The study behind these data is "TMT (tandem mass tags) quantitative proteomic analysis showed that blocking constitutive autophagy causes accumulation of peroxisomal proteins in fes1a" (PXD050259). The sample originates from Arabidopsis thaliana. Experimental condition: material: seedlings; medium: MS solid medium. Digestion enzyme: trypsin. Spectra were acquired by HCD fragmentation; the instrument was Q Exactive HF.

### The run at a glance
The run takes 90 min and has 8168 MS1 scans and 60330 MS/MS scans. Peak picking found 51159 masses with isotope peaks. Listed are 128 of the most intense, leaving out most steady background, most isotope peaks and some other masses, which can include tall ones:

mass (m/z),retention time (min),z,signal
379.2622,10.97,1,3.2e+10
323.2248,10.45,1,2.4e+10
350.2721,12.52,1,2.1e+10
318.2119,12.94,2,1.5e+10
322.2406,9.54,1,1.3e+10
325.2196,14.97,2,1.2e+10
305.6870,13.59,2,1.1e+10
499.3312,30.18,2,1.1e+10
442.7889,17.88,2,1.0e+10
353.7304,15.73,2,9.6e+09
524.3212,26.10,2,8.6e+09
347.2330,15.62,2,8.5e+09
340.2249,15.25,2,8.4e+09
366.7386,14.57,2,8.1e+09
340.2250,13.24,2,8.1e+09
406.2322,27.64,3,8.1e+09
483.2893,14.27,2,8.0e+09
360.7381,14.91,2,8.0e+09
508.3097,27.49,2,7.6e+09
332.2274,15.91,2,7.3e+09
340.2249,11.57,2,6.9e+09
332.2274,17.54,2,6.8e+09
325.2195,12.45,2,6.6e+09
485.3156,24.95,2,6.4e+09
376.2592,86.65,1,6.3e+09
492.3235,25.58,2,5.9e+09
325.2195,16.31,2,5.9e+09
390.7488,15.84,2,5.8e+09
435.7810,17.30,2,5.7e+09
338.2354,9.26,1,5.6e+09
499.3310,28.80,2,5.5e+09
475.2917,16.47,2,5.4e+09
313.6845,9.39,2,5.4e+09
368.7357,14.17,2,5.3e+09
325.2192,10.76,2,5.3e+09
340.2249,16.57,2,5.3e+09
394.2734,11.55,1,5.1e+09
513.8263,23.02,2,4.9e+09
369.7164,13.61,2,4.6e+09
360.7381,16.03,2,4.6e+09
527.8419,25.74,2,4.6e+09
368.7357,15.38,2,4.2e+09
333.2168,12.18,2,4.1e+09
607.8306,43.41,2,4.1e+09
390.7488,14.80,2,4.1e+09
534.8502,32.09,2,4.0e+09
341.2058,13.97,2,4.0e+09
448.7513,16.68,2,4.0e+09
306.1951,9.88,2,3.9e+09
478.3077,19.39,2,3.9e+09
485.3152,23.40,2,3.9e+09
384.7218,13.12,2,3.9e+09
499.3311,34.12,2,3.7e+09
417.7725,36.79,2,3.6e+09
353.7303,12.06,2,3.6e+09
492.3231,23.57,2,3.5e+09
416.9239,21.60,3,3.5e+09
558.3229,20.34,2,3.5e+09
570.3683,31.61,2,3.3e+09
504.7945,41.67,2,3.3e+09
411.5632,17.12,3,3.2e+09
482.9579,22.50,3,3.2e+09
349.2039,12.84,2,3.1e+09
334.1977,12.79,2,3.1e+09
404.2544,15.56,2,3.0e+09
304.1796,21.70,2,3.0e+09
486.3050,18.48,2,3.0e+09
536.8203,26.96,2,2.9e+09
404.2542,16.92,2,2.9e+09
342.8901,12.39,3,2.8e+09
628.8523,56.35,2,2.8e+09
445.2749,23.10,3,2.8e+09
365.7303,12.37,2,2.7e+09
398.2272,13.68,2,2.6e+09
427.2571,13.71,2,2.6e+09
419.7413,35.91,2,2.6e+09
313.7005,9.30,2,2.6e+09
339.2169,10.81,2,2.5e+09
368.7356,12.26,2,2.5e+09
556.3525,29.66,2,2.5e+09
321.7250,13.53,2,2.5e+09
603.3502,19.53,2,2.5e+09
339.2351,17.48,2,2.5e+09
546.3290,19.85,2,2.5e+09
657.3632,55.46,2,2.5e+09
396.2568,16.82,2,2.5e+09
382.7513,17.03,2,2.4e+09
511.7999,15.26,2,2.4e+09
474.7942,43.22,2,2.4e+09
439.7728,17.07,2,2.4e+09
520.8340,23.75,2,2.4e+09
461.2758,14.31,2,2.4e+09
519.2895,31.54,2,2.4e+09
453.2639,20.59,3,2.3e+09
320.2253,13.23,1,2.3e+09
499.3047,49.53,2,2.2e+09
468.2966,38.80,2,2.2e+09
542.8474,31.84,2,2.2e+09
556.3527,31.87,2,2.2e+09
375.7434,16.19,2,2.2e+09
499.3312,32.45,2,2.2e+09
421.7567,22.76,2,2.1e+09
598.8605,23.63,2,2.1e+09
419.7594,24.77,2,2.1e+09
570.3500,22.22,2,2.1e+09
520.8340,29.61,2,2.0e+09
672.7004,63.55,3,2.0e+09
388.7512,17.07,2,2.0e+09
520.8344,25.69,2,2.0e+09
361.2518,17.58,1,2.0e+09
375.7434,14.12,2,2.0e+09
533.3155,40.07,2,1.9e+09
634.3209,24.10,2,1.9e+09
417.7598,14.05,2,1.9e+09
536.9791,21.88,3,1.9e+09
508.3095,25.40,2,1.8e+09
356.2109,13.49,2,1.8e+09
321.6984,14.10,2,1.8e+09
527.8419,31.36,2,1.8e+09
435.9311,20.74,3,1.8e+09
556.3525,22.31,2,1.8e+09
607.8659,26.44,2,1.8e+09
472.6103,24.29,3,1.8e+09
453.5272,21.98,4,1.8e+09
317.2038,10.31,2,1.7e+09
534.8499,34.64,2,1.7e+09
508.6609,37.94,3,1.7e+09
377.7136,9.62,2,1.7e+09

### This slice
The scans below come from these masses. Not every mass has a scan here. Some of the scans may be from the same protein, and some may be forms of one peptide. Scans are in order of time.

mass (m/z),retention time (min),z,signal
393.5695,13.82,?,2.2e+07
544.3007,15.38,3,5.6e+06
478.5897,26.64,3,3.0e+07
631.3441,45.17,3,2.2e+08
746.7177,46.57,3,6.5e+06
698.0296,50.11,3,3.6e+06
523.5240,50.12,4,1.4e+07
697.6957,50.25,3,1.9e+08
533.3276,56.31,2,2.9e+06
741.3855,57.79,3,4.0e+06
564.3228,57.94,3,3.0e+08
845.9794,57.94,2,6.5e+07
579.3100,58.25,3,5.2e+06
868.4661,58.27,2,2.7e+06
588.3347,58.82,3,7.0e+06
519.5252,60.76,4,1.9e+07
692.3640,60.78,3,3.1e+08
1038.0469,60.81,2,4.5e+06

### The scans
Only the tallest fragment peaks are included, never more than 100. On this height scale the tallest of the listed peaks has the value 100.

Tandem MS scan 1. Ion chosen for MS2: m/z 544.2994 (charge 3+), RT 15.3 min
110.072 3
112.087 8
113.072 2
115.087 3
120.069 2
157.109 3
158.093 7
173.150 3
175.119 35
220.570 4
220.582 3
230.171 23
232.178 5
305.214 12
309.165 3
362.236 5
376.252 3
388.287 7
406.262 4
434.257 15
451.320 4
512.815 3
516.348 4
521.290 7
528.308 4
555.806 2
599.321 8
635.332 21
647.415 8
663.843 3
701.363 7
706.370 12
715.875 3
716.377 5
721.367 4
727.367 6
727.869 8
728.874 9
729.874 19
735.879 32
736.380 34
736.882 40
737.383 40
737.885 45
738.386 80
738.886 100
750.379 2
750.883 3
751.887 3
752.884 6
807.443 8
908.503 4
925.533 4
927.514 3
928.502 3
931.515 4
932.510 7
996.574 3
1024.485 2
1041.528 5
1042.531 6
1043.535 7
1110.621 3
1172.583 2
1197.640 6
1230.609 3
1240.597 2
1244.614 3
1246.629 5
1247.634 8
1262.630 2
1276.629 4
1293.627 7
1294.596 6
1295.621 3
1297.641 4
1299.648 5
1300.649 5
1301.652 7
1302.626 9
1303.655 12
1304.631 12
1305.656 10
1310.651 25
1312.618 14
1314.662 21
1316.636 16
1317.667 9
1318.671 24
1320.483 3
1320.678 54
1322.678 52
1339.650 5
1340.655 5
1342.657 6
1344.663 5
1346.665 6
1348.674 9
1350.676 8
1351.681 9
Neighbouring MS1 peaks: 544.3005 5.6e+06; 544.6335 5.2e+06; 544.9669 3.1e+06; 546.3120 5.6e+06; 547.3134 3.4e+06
ID: (tmtpro)-ESNATC(cam)GK(tmtpro)R 80%
Source protein: Fructose-bisphosphate aldolase 2, chloroplastic (FBA2, Q944G9) (or a close relative), if the peptide is right
Peak annotations:
175.12: y1
635.33: b3
434.26: b1
706.37: b4
305.21: cleaved tag
647.42: y3-17
599.32: y8(2+)
807.44: y4-17
112.09: immonium R-17
521.29: b2
158.09: y1-17
1197.64: y8
908.50: y5-17
925.53: y5
406.26: a1
157.11: y1-18
555.81: y7(2+)

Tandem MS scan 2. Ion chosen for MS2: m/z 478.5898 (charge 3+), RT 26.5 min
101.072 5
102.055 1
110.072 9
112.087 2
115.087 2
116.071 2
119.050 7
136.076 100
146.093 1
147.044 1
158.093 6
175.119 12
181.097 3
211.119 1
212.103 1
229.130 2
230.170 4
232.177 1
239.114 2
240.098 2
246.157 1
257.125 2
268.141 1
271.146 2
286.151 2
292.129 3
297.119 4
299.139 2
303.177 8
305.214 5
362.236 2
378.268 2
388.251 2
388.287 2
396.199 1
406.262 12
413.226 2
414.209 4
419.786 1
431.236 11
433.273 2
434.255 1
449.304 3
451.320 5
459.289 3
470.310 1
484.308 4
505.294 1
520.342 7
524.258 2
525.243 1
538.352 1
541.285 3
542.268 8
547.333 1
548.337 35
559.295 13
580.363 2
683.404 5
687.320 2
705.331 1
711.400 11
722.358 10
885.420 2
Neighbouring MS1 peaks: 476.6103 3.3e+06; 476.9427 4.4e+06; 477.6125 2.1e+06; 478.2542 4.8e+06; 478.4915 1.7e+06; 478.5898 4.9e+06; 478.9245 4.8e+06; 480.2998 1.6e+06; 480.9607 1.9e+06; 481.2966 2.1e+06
ID: (tmtpro)-TAAYYQQGAR as its M+1 isotope 99%
Source protein: Fructose-bisphosphate aldolase 2, chloroplastic (FBA2, Q944G9) (or a close relative)
Peak annotations:
136.08: immonium Y
548.34: b3
559.30: y5
175.12: y1
406.26: b1
711.40: b4
431.24: y4
722.36: y6
542.27: y5-17
303.18: y3
520.34: a3
158.09: y1-17
683.40: a4
305.21: cleaved tag
101.07: immonium Q
414.21: y4-17
449.30: a2
459.29: b2-18
292.13: internal YQ
286.15: y3-17
112.09: immonium R-17
413.23: y4-18
257.13: internal QQ
885.42: y7
229.13: y2-17
378.27: a1
246.16: y2
705.33: y6-17

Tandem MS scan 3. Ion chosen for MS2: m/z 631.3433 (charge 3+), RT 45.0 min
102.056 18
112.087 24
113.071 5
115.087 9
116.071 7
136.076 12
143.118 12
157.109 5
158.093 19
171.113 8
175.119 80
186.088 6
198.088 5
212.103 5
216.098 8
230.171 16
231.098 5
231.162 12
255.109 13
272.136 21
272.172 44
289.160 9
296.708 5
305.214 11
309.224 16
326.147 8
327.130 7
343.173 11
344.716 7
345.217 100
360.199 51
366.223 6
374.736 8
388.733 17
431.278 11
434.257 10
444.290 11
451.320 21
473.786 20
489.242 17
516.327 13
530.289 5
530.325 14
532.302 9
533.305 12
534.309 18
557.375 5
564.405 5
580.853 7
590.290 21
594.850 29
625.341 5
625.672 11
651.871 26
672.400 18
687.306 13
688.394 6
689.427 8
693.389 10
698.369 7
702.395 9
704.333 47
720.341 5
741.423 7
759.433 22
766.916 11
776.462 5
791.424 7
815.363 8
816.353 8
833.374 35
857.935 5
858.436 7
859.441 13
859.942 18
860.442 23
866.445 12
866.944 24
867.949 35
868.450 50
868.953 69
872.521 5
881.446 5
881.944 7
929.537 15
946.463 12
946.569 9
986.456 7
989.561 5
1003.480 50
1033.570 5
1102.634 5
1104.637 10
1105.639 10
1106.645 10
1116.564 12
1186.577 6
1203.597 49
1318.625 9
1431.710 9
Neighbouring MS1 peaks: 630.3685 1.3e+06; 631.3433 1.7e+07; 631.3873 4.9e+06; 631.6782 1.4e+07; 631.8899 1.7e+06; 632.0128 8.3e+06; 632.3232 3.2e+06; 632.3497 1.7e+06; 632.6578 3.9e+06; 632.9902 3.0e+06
ID: (tmtpro)-RLDSIGLENTEANR 99%
Source protein: Fructose-bisphosphate aldolase 2, chloroplastic (FBA2, Q944G9)
Peak annotations:
345.22: b3(2+)
175.12: y1
360.20: y3
1003.48: y9
1203.60: y11
704.33: y6
833.37: y7
594.85: b8(2+)
651.87: b9(2+)
112.09: immonium R-17
759.43: b4-17
272.14: y2-17
590.29: y5
473.79: b6(2+)
158.09: y1-17
672.40: b3-17
102.06: immonium E
489.24: y4
388.73: b4(2+)
929.54: b6-17
530.33: b7(2+)
687.31: y6-17
231.16: b1(2+)
1116.56: y10
143.12: internal IG-28
946.46: y8
625.67: parent-17(3+)
305.21: cleaved tag
343.17: y3-17
766.92: b11(2+)
693.39: b10-18(2+)
702.40: b10(2+)
1318.63: y12
946.57: b6
289.16: y2
1431.71: y13
689.43: b3
216.10: internal NT
815.36: y7-18
171.11: internal IG
816.35: y7-17
986.46: y9-17
1186.58: y11-17
186.09: internal AN
557.38: b2-17
776.46: b4
231.10: internal TE
625.34: parent-18(3+)
198.09: internal NT-18
872.52: b5-17
157.11: y1-18

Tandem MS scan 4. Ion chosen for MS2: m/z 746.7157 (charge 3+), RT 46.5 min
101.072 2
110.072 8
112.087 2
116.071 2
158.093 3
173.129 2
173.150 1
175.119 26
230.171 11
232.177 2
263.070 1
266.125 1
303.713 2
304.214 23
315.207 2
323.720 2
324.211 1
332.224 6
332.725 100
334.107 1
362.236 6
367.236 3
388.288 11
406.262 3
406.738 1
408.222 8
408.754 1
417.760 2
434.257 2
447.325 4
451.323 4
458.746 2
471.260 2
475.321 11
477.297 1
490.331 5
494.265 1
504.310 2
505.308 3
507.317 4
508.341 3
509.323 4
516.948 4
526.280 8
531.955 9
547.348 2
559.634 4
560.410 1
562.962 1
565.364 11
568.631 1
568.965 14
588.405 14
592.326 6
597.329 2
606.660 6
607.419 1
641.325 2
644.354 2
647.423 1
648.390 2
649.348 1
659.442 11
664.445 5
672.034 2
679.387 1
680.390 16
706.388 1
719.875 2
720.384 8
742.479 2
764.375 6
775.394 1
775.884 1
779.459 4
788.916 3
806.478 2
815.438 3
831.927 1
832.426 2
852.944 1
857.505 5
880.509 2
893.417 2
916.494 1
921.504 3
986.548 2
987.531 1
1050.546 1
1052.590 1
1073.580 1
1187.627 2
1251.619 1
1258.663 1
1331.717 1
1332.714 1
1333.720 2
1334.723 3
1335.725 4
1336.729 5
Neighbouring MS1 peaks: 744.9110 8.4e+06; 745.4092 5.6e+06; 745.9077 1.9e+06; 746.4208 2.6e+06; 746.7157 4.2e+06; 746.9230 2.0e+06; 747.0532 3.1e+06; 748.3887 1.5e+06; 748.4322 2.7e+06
ID: (tmtpro)-GILAM(ox)DESNATC(triox)GK(tmtpro)R 90%
Source protein: Fructose-bisphosphate aldolase 2, chloroplastic (FBA2, Q944G9)
Peak annotations:
332.73: y3(2+)
175.12: y1
304.21: y2(2+)
588.41: b3
659.44: b4
475.32: b2
408.22: y4(2+)
362.24: b1
664.45: y3
490.33: internal GK(tmtpro)
857.51: b6-64
447.33: a2
815.44: y4
921.50: b6
158.09: y1-17
458.75: y5(2+)
806.48: b5
1187.63: b9-64
986.55: b7-64
742.48: b5-64
112.09: immonium R-17
641.33: internal C(triox)GK(tmtpro)
560.41: a3
324.21: y3-17(2+)
1050.55: b7
1258.66: b10-64
334.11: internal AM(ox)D
494.27: y6(2+)
607.42: y2
647.42: y3-17
263.07: internal M(ox)D
1073.58: b8-64
987.53: y6
1251.62: b9

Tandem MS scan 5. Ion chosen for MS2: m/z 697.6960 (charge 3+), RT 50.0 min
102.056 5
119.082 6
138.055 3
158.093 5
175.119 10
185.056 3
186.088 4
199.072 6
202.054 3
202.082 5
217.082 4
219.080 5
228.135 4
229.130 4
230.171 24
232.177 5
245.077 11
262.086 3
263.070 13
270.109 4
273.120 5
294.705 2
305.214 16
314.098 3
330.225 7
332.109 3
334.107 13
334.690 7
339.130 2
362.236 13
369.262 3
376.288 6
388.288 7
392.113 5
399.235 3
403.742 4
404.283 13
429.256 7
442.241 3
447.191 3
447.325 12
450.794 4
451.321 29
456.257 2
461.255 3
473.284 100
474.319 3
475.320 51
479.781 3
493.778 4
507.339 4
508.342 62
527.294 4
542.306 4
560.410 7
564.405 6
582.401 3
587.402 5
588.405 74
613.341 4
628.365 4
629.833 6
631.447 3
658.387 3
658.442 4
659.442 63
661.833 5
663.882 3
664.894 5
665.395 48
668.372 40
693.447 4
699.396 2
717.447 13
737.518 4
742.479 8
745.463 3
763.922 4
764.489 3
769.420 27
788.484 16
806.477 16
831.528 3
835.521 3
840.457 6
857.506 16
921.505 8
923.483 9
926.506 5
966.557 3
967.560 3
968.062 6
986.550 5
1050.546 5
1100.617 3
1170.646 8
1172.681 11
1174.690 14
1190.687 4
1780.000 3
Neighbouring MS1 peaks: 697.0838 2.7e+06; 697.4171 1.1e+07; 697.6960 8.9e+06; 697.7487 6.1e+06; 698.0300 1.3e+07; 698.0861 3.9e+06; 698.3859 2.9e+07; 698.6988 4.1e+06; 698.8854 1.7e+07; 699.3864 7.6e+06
Relative to scan 4, the neutral mass is about 147.06 Da lighter. The peaks in common include that scan's b1, b2, b3, b4, b5, b6 and b7. Shifted by that mass, divided by the ion's charge: that scan's y4 to 668.37 (y3 here), y4(2+) to 334.69 (y3(2+) here), y6 to 840.46 (y5 here).
ID: (tmtpro)-GILAM(ox)DESNATC(cam)GK(tmtpro) 99%
Source protein: Fructose-bisphosphate aldolase 2, chloroplastic (FBA2, Q944G9)
Peak annotations:
588.41: b3
659.44: b4
508.34: y2
475.32: b2
668.37: y3
451.32: y1
769.42: y4
857.51: b6-64
305.21: cleaved tag
806.48: b5
263.07: internal M(ox)D
362.24: b1
334.11: internal AM(ox)D
447.33: a2
245.08: internal DE
742.48: b5-64
921.51: b6
334.69: y3(2+)
560.41: a3
199.07: internal ES-18
840.46: y5
202.08: internal SN
273.12: internal SNA
392.11: internal M(ox)DE
986.55: b7-64
1050.55: b7
102.06: immonium E
158.09: internal NA-28
219.08: internal AM(ox)
186.09: internal NA
217.08: internal ES
631.45: a4
447.19: internal LAM(ox)D
314.10: internal DES-18
332.11: internal DES
262.09: internal TC(cam)

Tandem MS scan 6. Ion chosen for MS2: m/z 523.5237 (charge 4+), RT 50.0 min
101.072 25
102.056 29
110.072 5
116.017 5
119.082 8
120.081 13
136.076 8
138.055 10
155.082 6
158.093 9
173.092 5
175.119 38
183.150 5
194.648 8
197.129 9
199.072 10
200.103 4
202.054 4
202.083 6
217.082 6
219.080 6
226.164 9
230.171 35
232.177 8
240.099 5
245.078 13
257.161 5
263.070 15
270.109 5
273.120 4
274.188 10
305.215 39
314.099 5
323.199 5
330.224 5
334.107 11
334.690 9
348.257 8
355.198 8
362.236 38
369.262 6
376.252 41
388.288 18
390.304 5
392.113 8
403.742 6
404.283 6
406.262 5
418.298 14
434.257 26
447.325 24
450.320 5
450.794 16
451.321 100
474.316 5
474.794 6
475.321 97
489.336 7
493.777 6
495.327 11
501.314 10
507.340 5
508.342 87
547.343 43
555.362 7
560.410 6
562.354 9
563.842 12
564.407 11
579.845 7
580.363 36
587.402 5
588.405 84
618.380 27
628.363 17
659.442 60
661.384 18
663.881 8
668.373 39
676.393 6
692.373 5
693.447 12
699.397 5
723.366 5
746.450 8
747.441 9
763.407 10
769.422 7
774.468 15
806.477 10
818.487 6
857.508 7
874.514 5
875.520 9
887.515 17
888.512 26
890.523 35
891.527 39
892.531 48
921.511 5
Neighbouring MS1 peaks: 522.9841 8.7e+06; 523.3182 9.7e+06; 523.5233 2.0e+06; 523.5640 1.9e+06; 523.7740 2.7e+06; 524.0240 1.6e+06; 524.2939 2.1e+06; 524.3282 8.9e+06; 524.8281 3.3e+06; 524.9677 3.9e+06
Same neutral mass as scan 5, at another charge and at about the same time. The peaks in common include that scan's b4, b5, b6, y1, y2, y3, y3(2+) and y4.
ID: (tmtpro)-GILAM(ox)DESNATC(cam)GK(tmtpro) 99%
Source protein: Fructose-bisphosphate aldolase 2, chloroplastic (FBA2, Q944G9)
Peak annotations:
451.32: y1
475.32: b2
508.34: y2
588.41: b3
659.44: b4
668.37: y3
305.22: cleaved tag
362.24: b1
102.06: immonium E
447.33: a2
334.11: internal AM(ox)D
806.48: b5
226.16: y1(2+)
334.69: y3(2+)
392.11: internal M(ox)DE
769.42: y4
857.51: b6-64
560.41: a3
921.51: b6
273.12: internal SNA

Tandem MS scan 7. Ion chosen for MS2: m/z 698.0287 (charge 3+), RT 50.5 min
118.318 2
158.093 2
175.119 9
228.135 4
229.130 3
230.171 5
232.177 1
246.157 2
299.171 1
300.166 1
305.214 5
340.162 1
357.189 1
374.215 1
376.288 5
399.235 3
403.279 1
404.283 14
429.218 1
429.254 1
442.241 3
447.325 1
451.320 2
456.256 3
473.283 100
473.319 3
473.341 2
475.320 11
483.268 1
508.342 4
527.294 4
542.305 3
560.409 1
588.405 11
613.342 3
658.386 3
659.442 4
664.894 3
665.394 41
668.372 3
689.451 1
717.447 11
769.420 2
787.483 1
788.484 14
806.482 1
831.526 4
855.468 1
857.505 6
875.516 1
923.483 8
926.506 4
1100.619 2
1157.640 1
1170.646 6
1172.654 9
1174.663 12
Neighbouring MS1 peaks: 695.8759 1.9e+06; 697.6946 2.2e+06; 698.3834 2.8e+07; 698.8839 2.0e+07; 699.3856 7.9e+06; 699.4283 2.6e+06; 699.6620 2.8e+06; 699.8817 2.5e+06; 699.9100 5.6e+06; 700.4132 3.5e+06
ID: (tmtpro)-GILAM(ox)DESNATC(cam)GK(tmtpro) as its M+1 isotope 85%
Source protein: Fructose-bisphosphate aldolase 2, chloroplastic (FBA2, Q944G9)
Peak annotations:
588.41: b3
475.32: b2
857.51: b6-64
305.21: cleaved tag
659.44: b4
508.34: y2
668.37: y3
451.32: y1
769.42: y4
560.41: a3
447.33: a2
806.48: b5

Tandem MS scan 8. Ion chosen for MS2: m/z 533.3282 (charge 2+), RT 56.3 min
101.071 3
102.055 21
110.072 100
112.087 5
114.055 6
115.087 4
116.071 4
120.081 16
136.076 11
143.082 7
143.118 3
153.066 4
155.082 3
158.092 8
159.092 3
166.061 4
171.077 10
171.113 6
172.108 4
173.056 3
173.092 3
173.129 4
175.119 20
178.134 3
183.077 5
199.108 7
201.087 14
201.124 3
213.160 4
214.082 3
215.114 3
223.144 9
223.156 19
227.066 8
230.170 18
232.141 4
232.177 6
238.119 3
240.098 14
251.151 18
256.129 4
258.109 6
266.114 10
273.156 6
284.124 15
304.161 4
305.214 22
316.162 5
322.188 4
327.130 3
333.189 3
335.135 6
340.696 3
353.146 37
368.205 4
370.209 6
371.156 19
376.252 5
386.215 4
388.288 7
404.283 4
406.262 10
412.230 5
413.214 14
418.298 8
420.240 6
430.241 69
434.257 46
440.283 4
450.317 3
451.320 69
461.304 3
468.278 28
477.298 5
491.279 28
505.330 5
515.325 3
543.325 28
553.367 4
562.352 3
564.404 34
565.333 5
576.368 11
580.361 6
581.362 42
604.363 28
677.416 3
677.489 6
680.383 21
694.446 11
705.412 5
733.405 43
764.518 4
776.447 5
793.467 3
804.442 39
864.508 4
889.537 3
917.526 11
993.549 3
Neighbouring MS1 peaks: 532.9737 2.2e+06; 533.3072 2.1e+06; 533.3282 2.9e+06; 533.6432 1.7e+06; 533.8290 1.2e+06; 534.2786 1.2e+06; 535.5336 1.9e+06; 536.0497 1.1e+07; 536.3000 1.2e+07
ID: (ac)-ASTSLLK(tmtpro) 90%
Source protein: Fructose-bisphosphate aldolase 2, chloroplastic (FBA2, Q944G9)
Peak annotations:
451.32: y1
564.40: y2
305.21: cleaved tag
371.16: b4-18
284.12: b3-18
201.09: b2
114.06: b1
677.49: y3
183.08: b2-18
764.52: y4
173.09: a2
Apparently also in the isolation window: (tmtpro)-EGIEAIHLPTGR/3 at m/z 532.97, with y1 175.12, y2 232.14, y3 333.19, y4 430.24, b2 491.28, y5 543.33, b3 604.36, y6 680.38, b4 733.41, y7 793.47, b5 804.44, y8 864.51, b6 917.53, y9 993.55

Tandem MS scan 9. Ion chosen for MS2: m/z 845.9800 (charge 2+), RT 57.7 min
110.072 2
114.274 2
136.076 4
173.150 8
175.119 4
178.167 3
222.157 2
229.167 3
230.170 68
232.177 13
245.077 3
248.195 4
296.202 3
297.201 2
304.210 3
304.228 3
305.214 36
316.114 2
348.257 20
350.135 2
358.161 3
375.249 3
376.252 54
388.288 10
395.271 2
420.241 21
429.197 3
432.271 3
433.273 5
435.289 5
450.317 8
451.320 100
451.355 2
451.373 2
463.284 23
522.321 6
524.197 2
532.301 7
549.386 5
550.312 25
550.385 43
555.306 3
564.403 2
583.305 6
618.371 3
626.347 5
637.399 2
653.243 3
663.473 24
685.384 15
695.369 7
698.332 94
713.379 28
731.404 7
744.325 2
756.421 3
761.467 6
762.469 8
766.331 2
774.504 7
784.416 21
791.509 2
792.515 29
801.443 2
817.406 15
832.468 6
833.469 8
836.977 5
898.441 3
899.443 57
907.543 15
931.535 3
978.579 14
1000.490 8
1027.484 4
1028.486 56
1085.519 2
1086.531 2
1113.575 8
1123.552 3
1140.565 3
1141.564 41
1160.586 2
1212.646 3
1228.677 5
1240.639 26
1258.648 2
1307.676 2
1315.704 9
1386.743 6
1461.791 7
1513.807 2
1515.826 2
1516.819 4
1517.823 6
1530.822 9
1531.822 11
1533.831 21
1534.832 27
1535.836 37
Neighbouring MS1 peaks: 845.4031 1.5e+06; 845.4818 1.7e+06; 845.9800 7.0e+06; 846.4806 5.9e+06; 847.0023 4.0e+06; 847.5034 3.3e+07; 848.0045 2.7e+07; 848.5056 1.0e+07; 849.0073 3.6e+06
ID: (tmtpro)-ASSYADELVK(tmtpro) 99%
Source protein: Fructose-bisphosphate aldolase 2, chloroplastic (FBA2, Q944G9)
Peak annotations:
451.32: y1
899.44: b6
1028.49: b7
376.25: b1
550.39: y2
1141.56: b8
305.21: cleaved tag
792.52: y4
713.38: b4
1240.64: b9
550.31: b3
663.47: y3
463.28: b2
784.42: b5
348.26: a1
685.38: a4
907.54: y5
978.58: y6
1315.70: y9
1000.49: a7
1113.58: a8
532.30: b3-18
774.50: y4-18
695.37: b4-18
522.32: a3
836.98: parent-18(2+)
1228.68: y8
435.29: a2
136.08: immonium Y
245.08: internal DE
756.42: a5
358.16: internal DEL
1123.55: b8-18
429.20: internal ADEL
1212.65: a9
316.11: internal ADE
350.14: internal YAD

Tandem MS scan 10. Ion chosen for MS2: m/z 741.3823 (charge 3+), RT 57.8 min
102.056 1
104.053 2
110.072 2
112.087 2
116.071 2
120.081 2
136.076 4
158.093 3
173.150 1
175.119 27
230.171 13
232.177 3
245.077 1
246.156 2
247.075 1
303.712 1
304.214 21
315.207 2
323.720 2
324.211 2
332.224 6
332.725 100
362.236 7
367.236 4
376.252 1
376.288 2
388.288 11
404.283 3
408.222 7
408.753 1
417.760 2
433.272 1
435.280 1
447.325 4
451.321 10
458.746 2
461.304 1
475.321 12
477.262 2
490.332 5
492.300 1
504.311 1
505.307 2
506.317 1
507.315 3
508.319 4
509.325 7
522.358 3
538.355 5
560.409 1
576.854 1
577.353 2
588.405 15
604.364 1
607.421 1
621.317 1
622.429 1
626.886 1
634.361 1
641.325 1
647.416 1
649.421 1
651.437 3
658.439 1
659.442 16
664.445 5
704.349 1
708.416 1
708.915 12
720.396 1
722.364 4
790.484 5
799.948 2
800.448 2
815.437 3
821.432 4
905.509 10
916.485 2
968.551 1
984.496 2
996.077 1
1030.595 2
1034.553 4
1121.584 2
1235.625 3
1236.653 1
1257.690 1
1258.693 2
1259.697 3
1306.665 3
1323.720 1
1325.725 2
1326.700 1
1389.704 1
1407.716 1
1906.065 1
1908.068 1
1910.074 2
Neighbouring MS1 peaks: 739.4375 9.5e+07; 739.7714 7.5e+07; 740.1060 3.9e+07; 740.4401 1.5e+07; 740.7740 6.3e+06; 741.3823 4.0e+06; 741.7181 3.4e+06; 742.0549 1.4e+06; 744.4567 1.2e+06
Compared with scan 4, the neutral mass is about 16.00 Da lighter. Shared peaks include scan 4's y1, y2, y2(2+), y3, y3(2+), y4, y4(2+) and y5(2+). Moved by the same mass: scan 4's b5 to 790.48, b6 to 905.51, b7 to 1034.55, b9 to 1235.63.
ID: (tmtpro)-GILAMDESNATC(triox)GK(tmtpro)R 90%
Source protein: Fructose-bisphosphate aldolase 2, chloroplastic (FBA2, Q944G9)
Peak annotations:
332.73: y3(2+)
175.12: y1
304.21: y2(2+)
659.44: b4
588.41: b3
475.32: b2
905.51: b6
362.24: b1
408.22: y4(2+)
790.48: b5
490.33: internal GK(tmtpro)
664.45: y3
1034.55: b7
447.33: a2
815.44: y4
1235.63: b9
158.09: y1-17
1306.67: b10
104.05: immonium M
1121.58: b8
458.75: y5(2+)
112.09: immonium R-17
324.21: y3-17(2+)
916.49: y5
1407.72: b11
245.08: internal DE
1389.70: b11-18
641.33: internal C(triox)GK(tmtpro)
607.42: y2
560.41: a3
102.06: immonium E
247.08: internal MD
647.42: y3-17

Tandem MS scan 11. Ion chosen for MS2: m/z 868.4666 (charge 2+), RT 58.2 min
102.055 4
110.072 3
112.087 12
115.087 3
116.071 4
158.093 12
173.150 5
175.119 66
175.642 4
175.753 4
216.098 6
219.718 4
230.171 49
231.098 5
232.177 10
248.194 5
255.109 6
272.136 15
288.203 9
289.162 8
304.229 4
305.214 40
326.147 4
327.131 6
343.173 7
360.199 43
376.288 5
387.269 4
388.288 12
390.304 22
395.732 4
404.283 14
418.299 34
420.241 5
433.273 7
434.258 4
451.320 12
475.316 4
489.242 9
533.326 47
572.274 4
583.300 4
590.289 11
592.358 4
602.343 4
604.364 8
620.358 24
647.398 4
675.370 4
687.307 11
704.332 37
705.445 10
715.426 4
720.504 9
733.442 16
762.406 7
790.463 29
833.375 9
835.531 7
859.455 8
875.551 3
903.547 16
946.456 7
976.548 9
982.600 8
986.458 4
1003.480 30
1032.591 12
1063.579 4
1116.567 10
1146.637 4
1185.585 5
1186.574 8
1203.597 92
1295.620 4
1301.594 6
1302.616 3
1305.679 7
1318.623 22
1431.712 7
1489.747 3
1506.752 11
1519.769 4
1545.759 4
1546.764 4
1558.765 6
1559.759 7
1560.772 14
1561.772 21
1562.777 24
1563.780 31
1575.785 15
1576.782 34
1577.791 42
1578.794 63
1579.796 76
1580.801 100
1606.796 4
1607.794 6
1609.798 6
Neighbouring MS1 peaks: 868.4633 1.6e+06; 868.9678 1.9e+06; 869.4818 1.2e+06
Against scan 3, this peptide measures about 156.09 Da lighter. The peaks in common include that scan's y5, y6, y7, y8, y9, y10, y11 and y12. Shifted by that mass: scan 3's b3 to 533.33 (b2 here), b4 to 620.36 (b3 here), b6 to 790.46 (b5 here).
ID: (tmtpro)-LDSIGLENTEANR 90%
Source protein: Fructose-bisphosphate aldolase 2, chloroplastic (FBA2, Q944G9)
Peak annotations:
1203.60: y11
175.12: y1
533.33: b2
360.20: y3
305.21: cleaved tag
704.33: y6
418.30: b1
1003.48: y9
790.46: b5
620.36: b3
1318.62: y12
390.30: a1
733.44: b4
903.55: b6
272.14: y2-17
158.09: y1-17
1032.59: b7
112.09: immonium R-17
590.29: y5
687.31: y6-17
705.45: a4
1116.57: y10
833.38: y7
489.24: y4
859.46: parent-18(2+)
289.16: y2
1186.57: y11-17
343.17: y3-17
946.46: y8
216.10: internal NT
1301.59: y12-17
231.10: internal TE
1185.59: y11-18
602.34: b3-18
102.06: immonium E
572.27: y5-18
715.43: b4-18
986.46: y9-17
592.36: a3
1146.64: b8
875.55: a6

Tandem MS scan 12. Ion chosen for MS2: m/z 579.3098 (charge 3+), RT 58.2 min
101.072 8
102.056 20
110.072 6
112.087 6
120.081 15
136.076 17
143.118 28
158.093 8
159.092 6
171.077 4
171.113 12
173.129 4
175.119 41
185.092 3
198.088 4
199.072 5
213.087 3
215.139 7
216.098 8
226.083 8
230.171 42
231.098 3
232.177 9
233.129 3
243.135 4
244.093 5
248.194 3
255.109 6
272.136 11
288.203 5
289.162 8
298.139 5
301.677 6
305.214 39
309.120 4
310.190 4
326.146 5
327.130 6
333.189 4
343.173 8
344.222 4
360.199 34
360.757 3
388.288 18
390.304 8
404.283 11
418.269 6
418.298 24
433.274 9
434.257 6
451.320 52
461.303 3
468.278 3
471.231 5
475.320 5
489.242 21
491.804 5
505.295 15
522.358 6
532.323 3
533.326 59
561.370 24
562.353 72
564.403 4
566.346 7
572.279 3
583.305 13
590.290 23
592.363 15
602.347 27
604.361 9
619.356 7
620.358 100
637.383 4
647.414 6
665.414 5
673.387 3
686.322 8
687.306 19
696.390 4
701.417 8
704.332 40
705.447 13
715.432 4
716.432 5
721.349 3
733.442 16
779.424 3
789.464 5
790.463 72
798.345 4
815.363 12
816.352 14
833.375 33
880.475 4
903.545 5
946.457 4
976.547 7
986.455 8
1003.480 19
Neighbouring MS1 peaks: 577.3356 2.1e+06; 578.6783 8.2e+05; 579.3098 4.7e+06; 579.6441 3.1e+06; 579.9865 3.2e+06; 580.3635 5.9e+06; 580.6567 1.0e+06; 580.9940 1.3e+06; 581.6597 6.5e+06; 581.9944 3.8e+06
The same neutral mass as scan 11, in a different charge state and at about the same time. Shared peaks include that scan's y2, y3, y4, y5, y6, y7, y8 and y9.
ID: (tmtpro)-LDSIGLENTEANR 99%
Source protein: Fructose-bisphosphate aldolase 2, chloroplastic (FBA2, Q944G9)
Peak annotations:
620.36: b3
790.46: b5
533.33: b2
175.12: y1
704.33: y6
305.21: cleaved tag
360.20: y3
833.38: y7
143.12: internal IG-28
602.35: b3-18
418.30: b1
590.29: y5
489.24: y4
102.06: immonium E
687.31: y6-17
1003.48: y9
733.44: b4
592.36: a3
816.35: y7-17
705.45: a4
171.11: internal IG
815.36: y7-18
272.14: y2-17
390.30: a1
158.09: y1-17
986.46: y9-17
289.16: y2
216.10: internal NT
686.32: y6-18
343.17: y3-17
226.08: internal EN-18
215.14: internal LE-28
112.09: immonium R-17
471.23: y4-18
244.09: internal EN
903.55: b6
715.43: b4-18
946.46: y8
243.14: internal LE
198.09: internal NT-18
572.28: y5-18
231.10: internal TE
213.09: internal TE-18

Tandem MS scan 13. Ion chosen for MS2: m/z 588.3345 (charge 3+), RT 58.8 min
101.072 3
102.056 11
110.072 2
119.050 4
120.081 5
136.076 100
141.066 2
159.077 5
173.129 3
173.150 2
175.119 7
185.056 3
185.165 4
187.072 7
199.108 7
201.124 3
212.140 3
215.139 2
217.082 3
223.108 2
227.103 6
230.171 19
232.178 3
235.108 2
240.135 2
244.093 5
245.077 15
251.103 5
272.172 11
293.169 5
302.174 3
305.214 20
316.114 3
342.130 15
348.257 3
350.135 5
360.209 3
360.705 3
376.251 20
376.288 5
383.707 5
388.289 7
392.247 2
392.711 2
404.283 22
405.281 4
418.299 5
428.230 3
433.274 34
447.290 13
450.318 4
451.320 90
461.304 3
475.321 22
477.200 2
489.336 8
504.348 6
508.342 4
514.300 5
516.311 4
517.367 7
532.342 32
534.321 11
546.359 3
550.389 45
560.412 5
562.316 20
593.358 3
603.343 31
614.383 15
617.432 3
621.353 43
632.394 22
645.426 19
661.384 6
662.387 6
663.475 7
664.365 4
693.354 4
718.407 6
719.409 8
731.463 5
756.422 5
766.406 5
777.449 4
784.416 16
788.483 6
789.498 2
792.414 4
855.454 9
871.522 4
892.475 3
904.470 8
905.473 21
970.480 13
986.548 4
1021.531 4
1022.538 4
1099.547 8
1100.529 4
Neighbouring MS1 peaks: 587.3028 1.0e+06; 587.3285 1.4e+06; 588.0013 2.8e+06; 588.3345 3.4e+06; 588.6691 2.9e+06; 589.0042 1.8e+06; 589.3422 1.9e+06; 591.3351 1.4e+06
ID: (tmtpro)-AASSYADELVK(tmtpro) as its M+1 isotope 99%
Source protein: Fructose-bisphosphate aldolase 2, chloroplastic (FBA2, Q944G9)
Peak annotations:
136.08: immonium Y
451.32: y1
550.39: y2
621.35: b4
603.34: b4-18
562.32: y7-18(2+)
305.21: cleaved tag
376.25: b1
784.42: b5
245.08: internal DE
970.48: b7
447.29: b2
534.32: b3
102.06: immonium E
855.45: b6
663.48: y3
187.07: internal AD
766.41: b5-18
159.08: internal AS
756.42: a5
251.10: internal SY
350.14: internal YAD
516.31: b3-18
593.36: a4
348.26: a1
316.11: internal ADE
217.08: internal DE-28
223.11: internal SY-28
235.11: internal YA
141.07: internal AS-18

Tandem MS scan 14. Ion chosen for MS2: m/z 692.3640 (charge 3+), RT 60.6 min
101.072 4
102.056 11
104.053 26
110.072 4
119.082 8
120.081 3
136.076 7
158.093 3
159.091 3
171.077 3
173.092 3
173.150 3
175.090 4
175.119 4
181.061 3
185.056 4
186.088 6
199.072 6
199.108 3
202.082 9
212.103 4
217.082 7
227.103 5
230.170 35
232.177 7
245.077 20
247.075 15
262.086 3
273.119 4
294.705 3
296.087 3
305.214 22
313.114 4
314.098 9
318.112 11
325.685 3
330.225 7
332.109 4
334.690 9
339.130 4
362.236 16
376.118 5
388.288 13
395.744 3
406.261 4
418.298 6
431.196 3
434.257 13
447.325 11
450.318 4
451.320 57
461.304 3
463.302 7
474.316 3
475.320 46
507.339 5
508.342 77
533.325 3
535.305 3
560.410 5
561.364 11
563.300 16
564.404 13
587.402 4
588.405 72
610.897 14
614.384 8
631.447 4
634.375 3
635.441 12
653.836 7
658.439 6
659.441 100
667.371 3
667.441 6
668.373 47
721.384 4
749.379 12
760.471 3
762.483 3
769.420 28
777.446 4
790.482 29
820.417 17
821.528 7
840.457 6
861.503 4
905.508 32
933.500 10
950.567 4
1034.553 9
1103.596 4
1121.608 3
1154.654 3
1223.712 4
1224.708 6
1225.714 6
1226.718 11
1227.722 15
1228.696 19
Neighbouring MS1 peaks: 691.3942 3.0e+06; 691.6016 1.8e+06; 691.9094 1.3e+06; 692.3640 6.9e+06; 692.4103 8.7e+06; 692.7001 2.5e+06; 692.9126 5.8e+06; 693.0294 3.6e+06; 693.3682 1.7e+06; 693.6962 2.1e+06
Against scan 6, this peptide measures about 16.00 Da lighter. The peaks in common include scan 6's b2, b3, b4, y1, y2, y3, y3(2+) and y4. Shifted by that mass: scan 6's b5 to 790.48, b6 to 905.51.
ID: (tmtpro)-GILAMDESNATC(cam)GK(tmtpro) 99%
Source protein: Fructose-bisphosphate aldolase 2, chloroplastic (FBA2, Q944G9)
Peak annotations:
659.44: b4
508.34: y2
588.41: b3
451.32: y1
668.37: y3
475.32: b2
905.51: b6
790.48: b5
769.42: y4
104.05: immonium M
305.21: cleaved tag
245.08: internal DE
362.24: b1
247.08: internal MD
447.33: a2
102.06: immonium E
318.11: internal AMD
1034.55: b7
334.69: y3(2+)
202.08: internal SN
314.10: internal DES-18
217.08: internal ES
840.46: y5
186.09: internal NA
199.07: internal ES-18
376.12: internal MDE
560.41: a3
273.12: internal SNA
631.45: a4
332.11: internal DES
158.09: internal NA-28
262.09: internal TC(cam)
762.48: a5
173.09: internal AT
431.20: internal LAMD

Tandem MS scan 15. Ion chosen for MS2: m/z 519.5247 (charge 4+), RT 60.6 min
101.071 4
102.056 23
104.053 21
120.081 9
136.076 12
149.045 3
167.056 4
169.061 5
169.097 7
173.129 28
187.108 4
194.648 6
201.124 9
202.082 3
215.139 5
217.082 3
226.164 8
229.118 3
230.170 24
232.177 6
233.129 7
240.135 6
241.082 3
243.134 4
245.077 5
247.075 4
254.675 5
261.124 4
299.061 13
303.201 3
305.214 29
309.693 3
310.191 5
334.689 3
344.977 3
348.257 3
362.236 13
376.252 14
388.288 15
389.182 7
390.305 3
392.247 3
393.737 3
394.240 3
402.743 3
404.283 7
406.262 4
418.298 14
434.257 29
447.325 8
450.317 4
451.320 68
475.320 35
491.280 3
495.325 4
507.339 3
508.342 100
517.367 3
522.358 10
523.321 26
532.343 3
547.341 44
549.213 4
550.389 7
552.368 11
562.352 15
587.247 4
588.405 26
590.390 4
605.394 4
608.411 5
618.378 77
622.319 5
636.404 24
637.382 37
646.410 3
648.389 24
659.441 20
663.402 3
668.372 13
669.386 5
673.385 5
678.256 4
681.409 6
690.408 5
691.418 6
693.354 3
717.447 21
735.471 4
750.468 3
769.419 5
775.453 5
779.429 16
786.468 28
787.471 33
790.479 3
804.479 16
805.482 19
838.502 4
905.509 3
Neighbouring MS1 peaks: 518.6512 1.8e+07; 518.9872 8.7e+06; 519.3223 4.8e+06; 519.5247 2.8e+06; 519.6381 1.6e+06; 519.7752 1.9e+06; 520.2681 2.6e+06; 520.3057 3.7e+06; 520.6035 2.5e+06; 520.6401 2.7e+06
The same neutral mass as scan 14, in a different charge state and at about the same time. Recurring here: that scan's b4, b5, b6, y1, y2, y3, y3(2+) and y4.
ID: (tmtpro)-GILAMDESNATC(cam)GK(tmtpro) 99%
Source protein: Fructose-bisphosphate aldolase 2, chloroplastic (FBA2, Q944G9)
Peak annotations:
508.34: y2
451.32: y1
475.32: b2
305.21: cleaved tag
588.41: b3
102.06: immonium E
104.05: immonium M
659.44: b4
668.37: y3
362.24: b1
226.16: y1(2+)
447.33: a2
254.68: y2(2+)
769.42: y4
334.69: y3(2+)
790.48: b5
905.51: b6
Apparently also in the isolation window: (tmtpro)-ELAVSIEGK(tmtpro)/3 at m/z 518.65, with b2 547.34, b3 618.38, y3 637.38, b4 717.45, y4 750.47, b5 804.48

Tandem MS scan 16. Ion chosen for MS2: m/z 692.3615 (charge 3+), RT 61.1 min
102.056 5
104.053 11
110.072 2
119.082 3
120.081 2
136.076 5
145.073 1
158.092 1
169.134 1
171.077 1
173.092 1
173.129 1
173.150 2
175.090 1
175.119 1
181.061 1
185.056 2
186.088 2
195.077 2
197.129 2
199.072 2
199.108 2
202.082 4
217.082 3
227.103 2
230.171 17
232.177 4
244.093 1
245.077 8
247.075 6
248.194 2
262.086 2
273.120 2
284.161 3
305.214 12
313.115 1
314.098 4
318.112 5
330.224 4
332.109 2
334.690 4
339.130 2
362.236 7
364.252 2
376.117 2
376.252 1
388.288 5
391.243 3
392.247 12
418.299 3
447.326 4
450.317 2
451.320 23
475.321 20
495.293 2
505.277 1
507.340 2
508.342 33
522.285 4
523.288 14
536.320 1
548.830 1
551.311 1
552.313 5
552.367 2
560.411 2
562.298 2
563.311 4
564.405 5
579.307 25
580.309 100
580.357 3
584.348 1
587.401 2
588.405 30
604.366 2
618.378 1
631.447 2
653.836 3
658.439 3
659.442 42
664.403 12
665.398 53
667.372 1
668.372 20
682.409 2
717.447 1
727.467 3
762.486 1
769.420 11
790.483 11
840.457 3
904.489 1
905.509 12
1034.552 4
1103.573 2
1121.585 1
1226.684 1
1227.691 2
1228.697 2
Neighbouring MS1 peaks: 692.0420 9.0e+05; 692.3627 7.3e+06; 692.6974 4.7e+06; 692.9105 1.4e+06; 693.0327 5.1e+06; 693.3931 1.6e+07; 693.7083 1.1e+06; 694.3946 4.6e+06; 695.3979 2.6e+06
The same neutral mass as scan 15, at another charge and at about the same time. Shared peaks include that scan's b4, b5, b6, y1, y2, y3, y3(2+) and y4.
ID: (tmtpro)-GILAMDESNATC(cam)GK(tmtpro) 99%
Source protein: Fructose-bisphosphate aldolase 2, chloroplastic (FBA2, Q944G9)
Peak annotations:
659.44: b4
508.34: y2
588.41: b3
451.32: y1
475.32: b2
668.37: y3
905.51: b6
305.21: cleaved tag
769.42: y4
790.48: b5
104.05: immonium M
362.24: b1
318.11: internal AMD
102.06: immonium E
447.33: a2
334.69: y3(2+)
1034.55: b7
314.10: internal DES-18
840.46: y5
560.41: a3
273.12: internal SNA
376.12: internal MDE
631.45: a4
332.11: internal DES
1103.57: b8-18
762.49: a5
1121.59: b8

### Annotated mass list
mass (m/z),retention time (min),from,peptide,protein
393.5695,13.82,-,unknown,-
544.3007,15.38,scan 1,(tmtpro)-ESNATC(cam)GK(tmtpro)R (uncertain),"FBA2 (or a close relative), if the peptide is right"
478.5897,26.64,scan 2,(tmtpro)-TAAYYQQGAR as its M+1 isotope,FBA2 (or a close relative)
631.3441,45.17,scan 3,(tmtpro)-RLDSIGLENTEANR,FBA2
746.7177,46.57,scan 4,(tmtpro)-GILAM(ox)DESNATC(triox)GK(tmtpro)R,FBA2
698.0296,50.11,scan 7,(tmtpro)-GILAM(ox)DESNATC(cam)GK(tmtpro) as its M+1 isotope,FBA2
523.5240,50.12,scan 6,(tmtpro)-GILAM(ox)DESNATC(cam)GK(tmtpro),FBA2
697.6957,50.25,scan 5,(tmtpro)-GILAM(ox)DESNATC(cam)GK(tmtpro),FBA2
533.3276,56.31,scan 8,(ac)-ASTSLLK(tmtpro),FBA2
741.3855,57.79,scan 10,(tmtpro)-GILAMDESNATC(triox)GK(tmtpro)R,FBA2
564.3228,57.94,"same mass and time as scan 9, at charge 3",(tmtpro)-ASSYADELVK(tmtpro),FBA2
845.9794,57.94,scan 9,(tmtpro)-ASSYADELVK(tmtpro),FBA2
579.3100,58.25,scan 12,(tmtpro)-LDSIGLENTEANR,FBA2
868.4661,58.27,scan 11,(tmtpro)-LDSIGLENTEANR,FBA2
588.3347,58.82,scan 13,(tmtpro)-AASSYADELVK(tmtpro) as its M+1 isotope,FBA2
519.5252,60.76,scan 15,(tmtpro)-GILAMDESNATC(cam)GK(tmtpro),FBA2
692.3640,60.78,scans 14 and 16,(tmtpro)-GILAMDESNATC(cam)GK(tmtpro),FBA2
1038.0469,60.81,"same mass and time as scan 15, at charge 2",(tmtpro)-GILAMDESNATC(cam)GK(tmtpro),FBA2

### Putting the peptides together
- Scans 2, 3, 4, 5, 6, 7, 8, 9, 10, 11, 12, 13, 14, 15 and 16: 8 peptides of Fructose-bisphosphate aldolase 2, chloroplastic (FBA2, Q944G9). These scans cover residues 2-8, 47-57, 68-95 and 173-182 of its 398 residues. 1 of the peptides could also come from a close relative. Scan 1 may belong here too.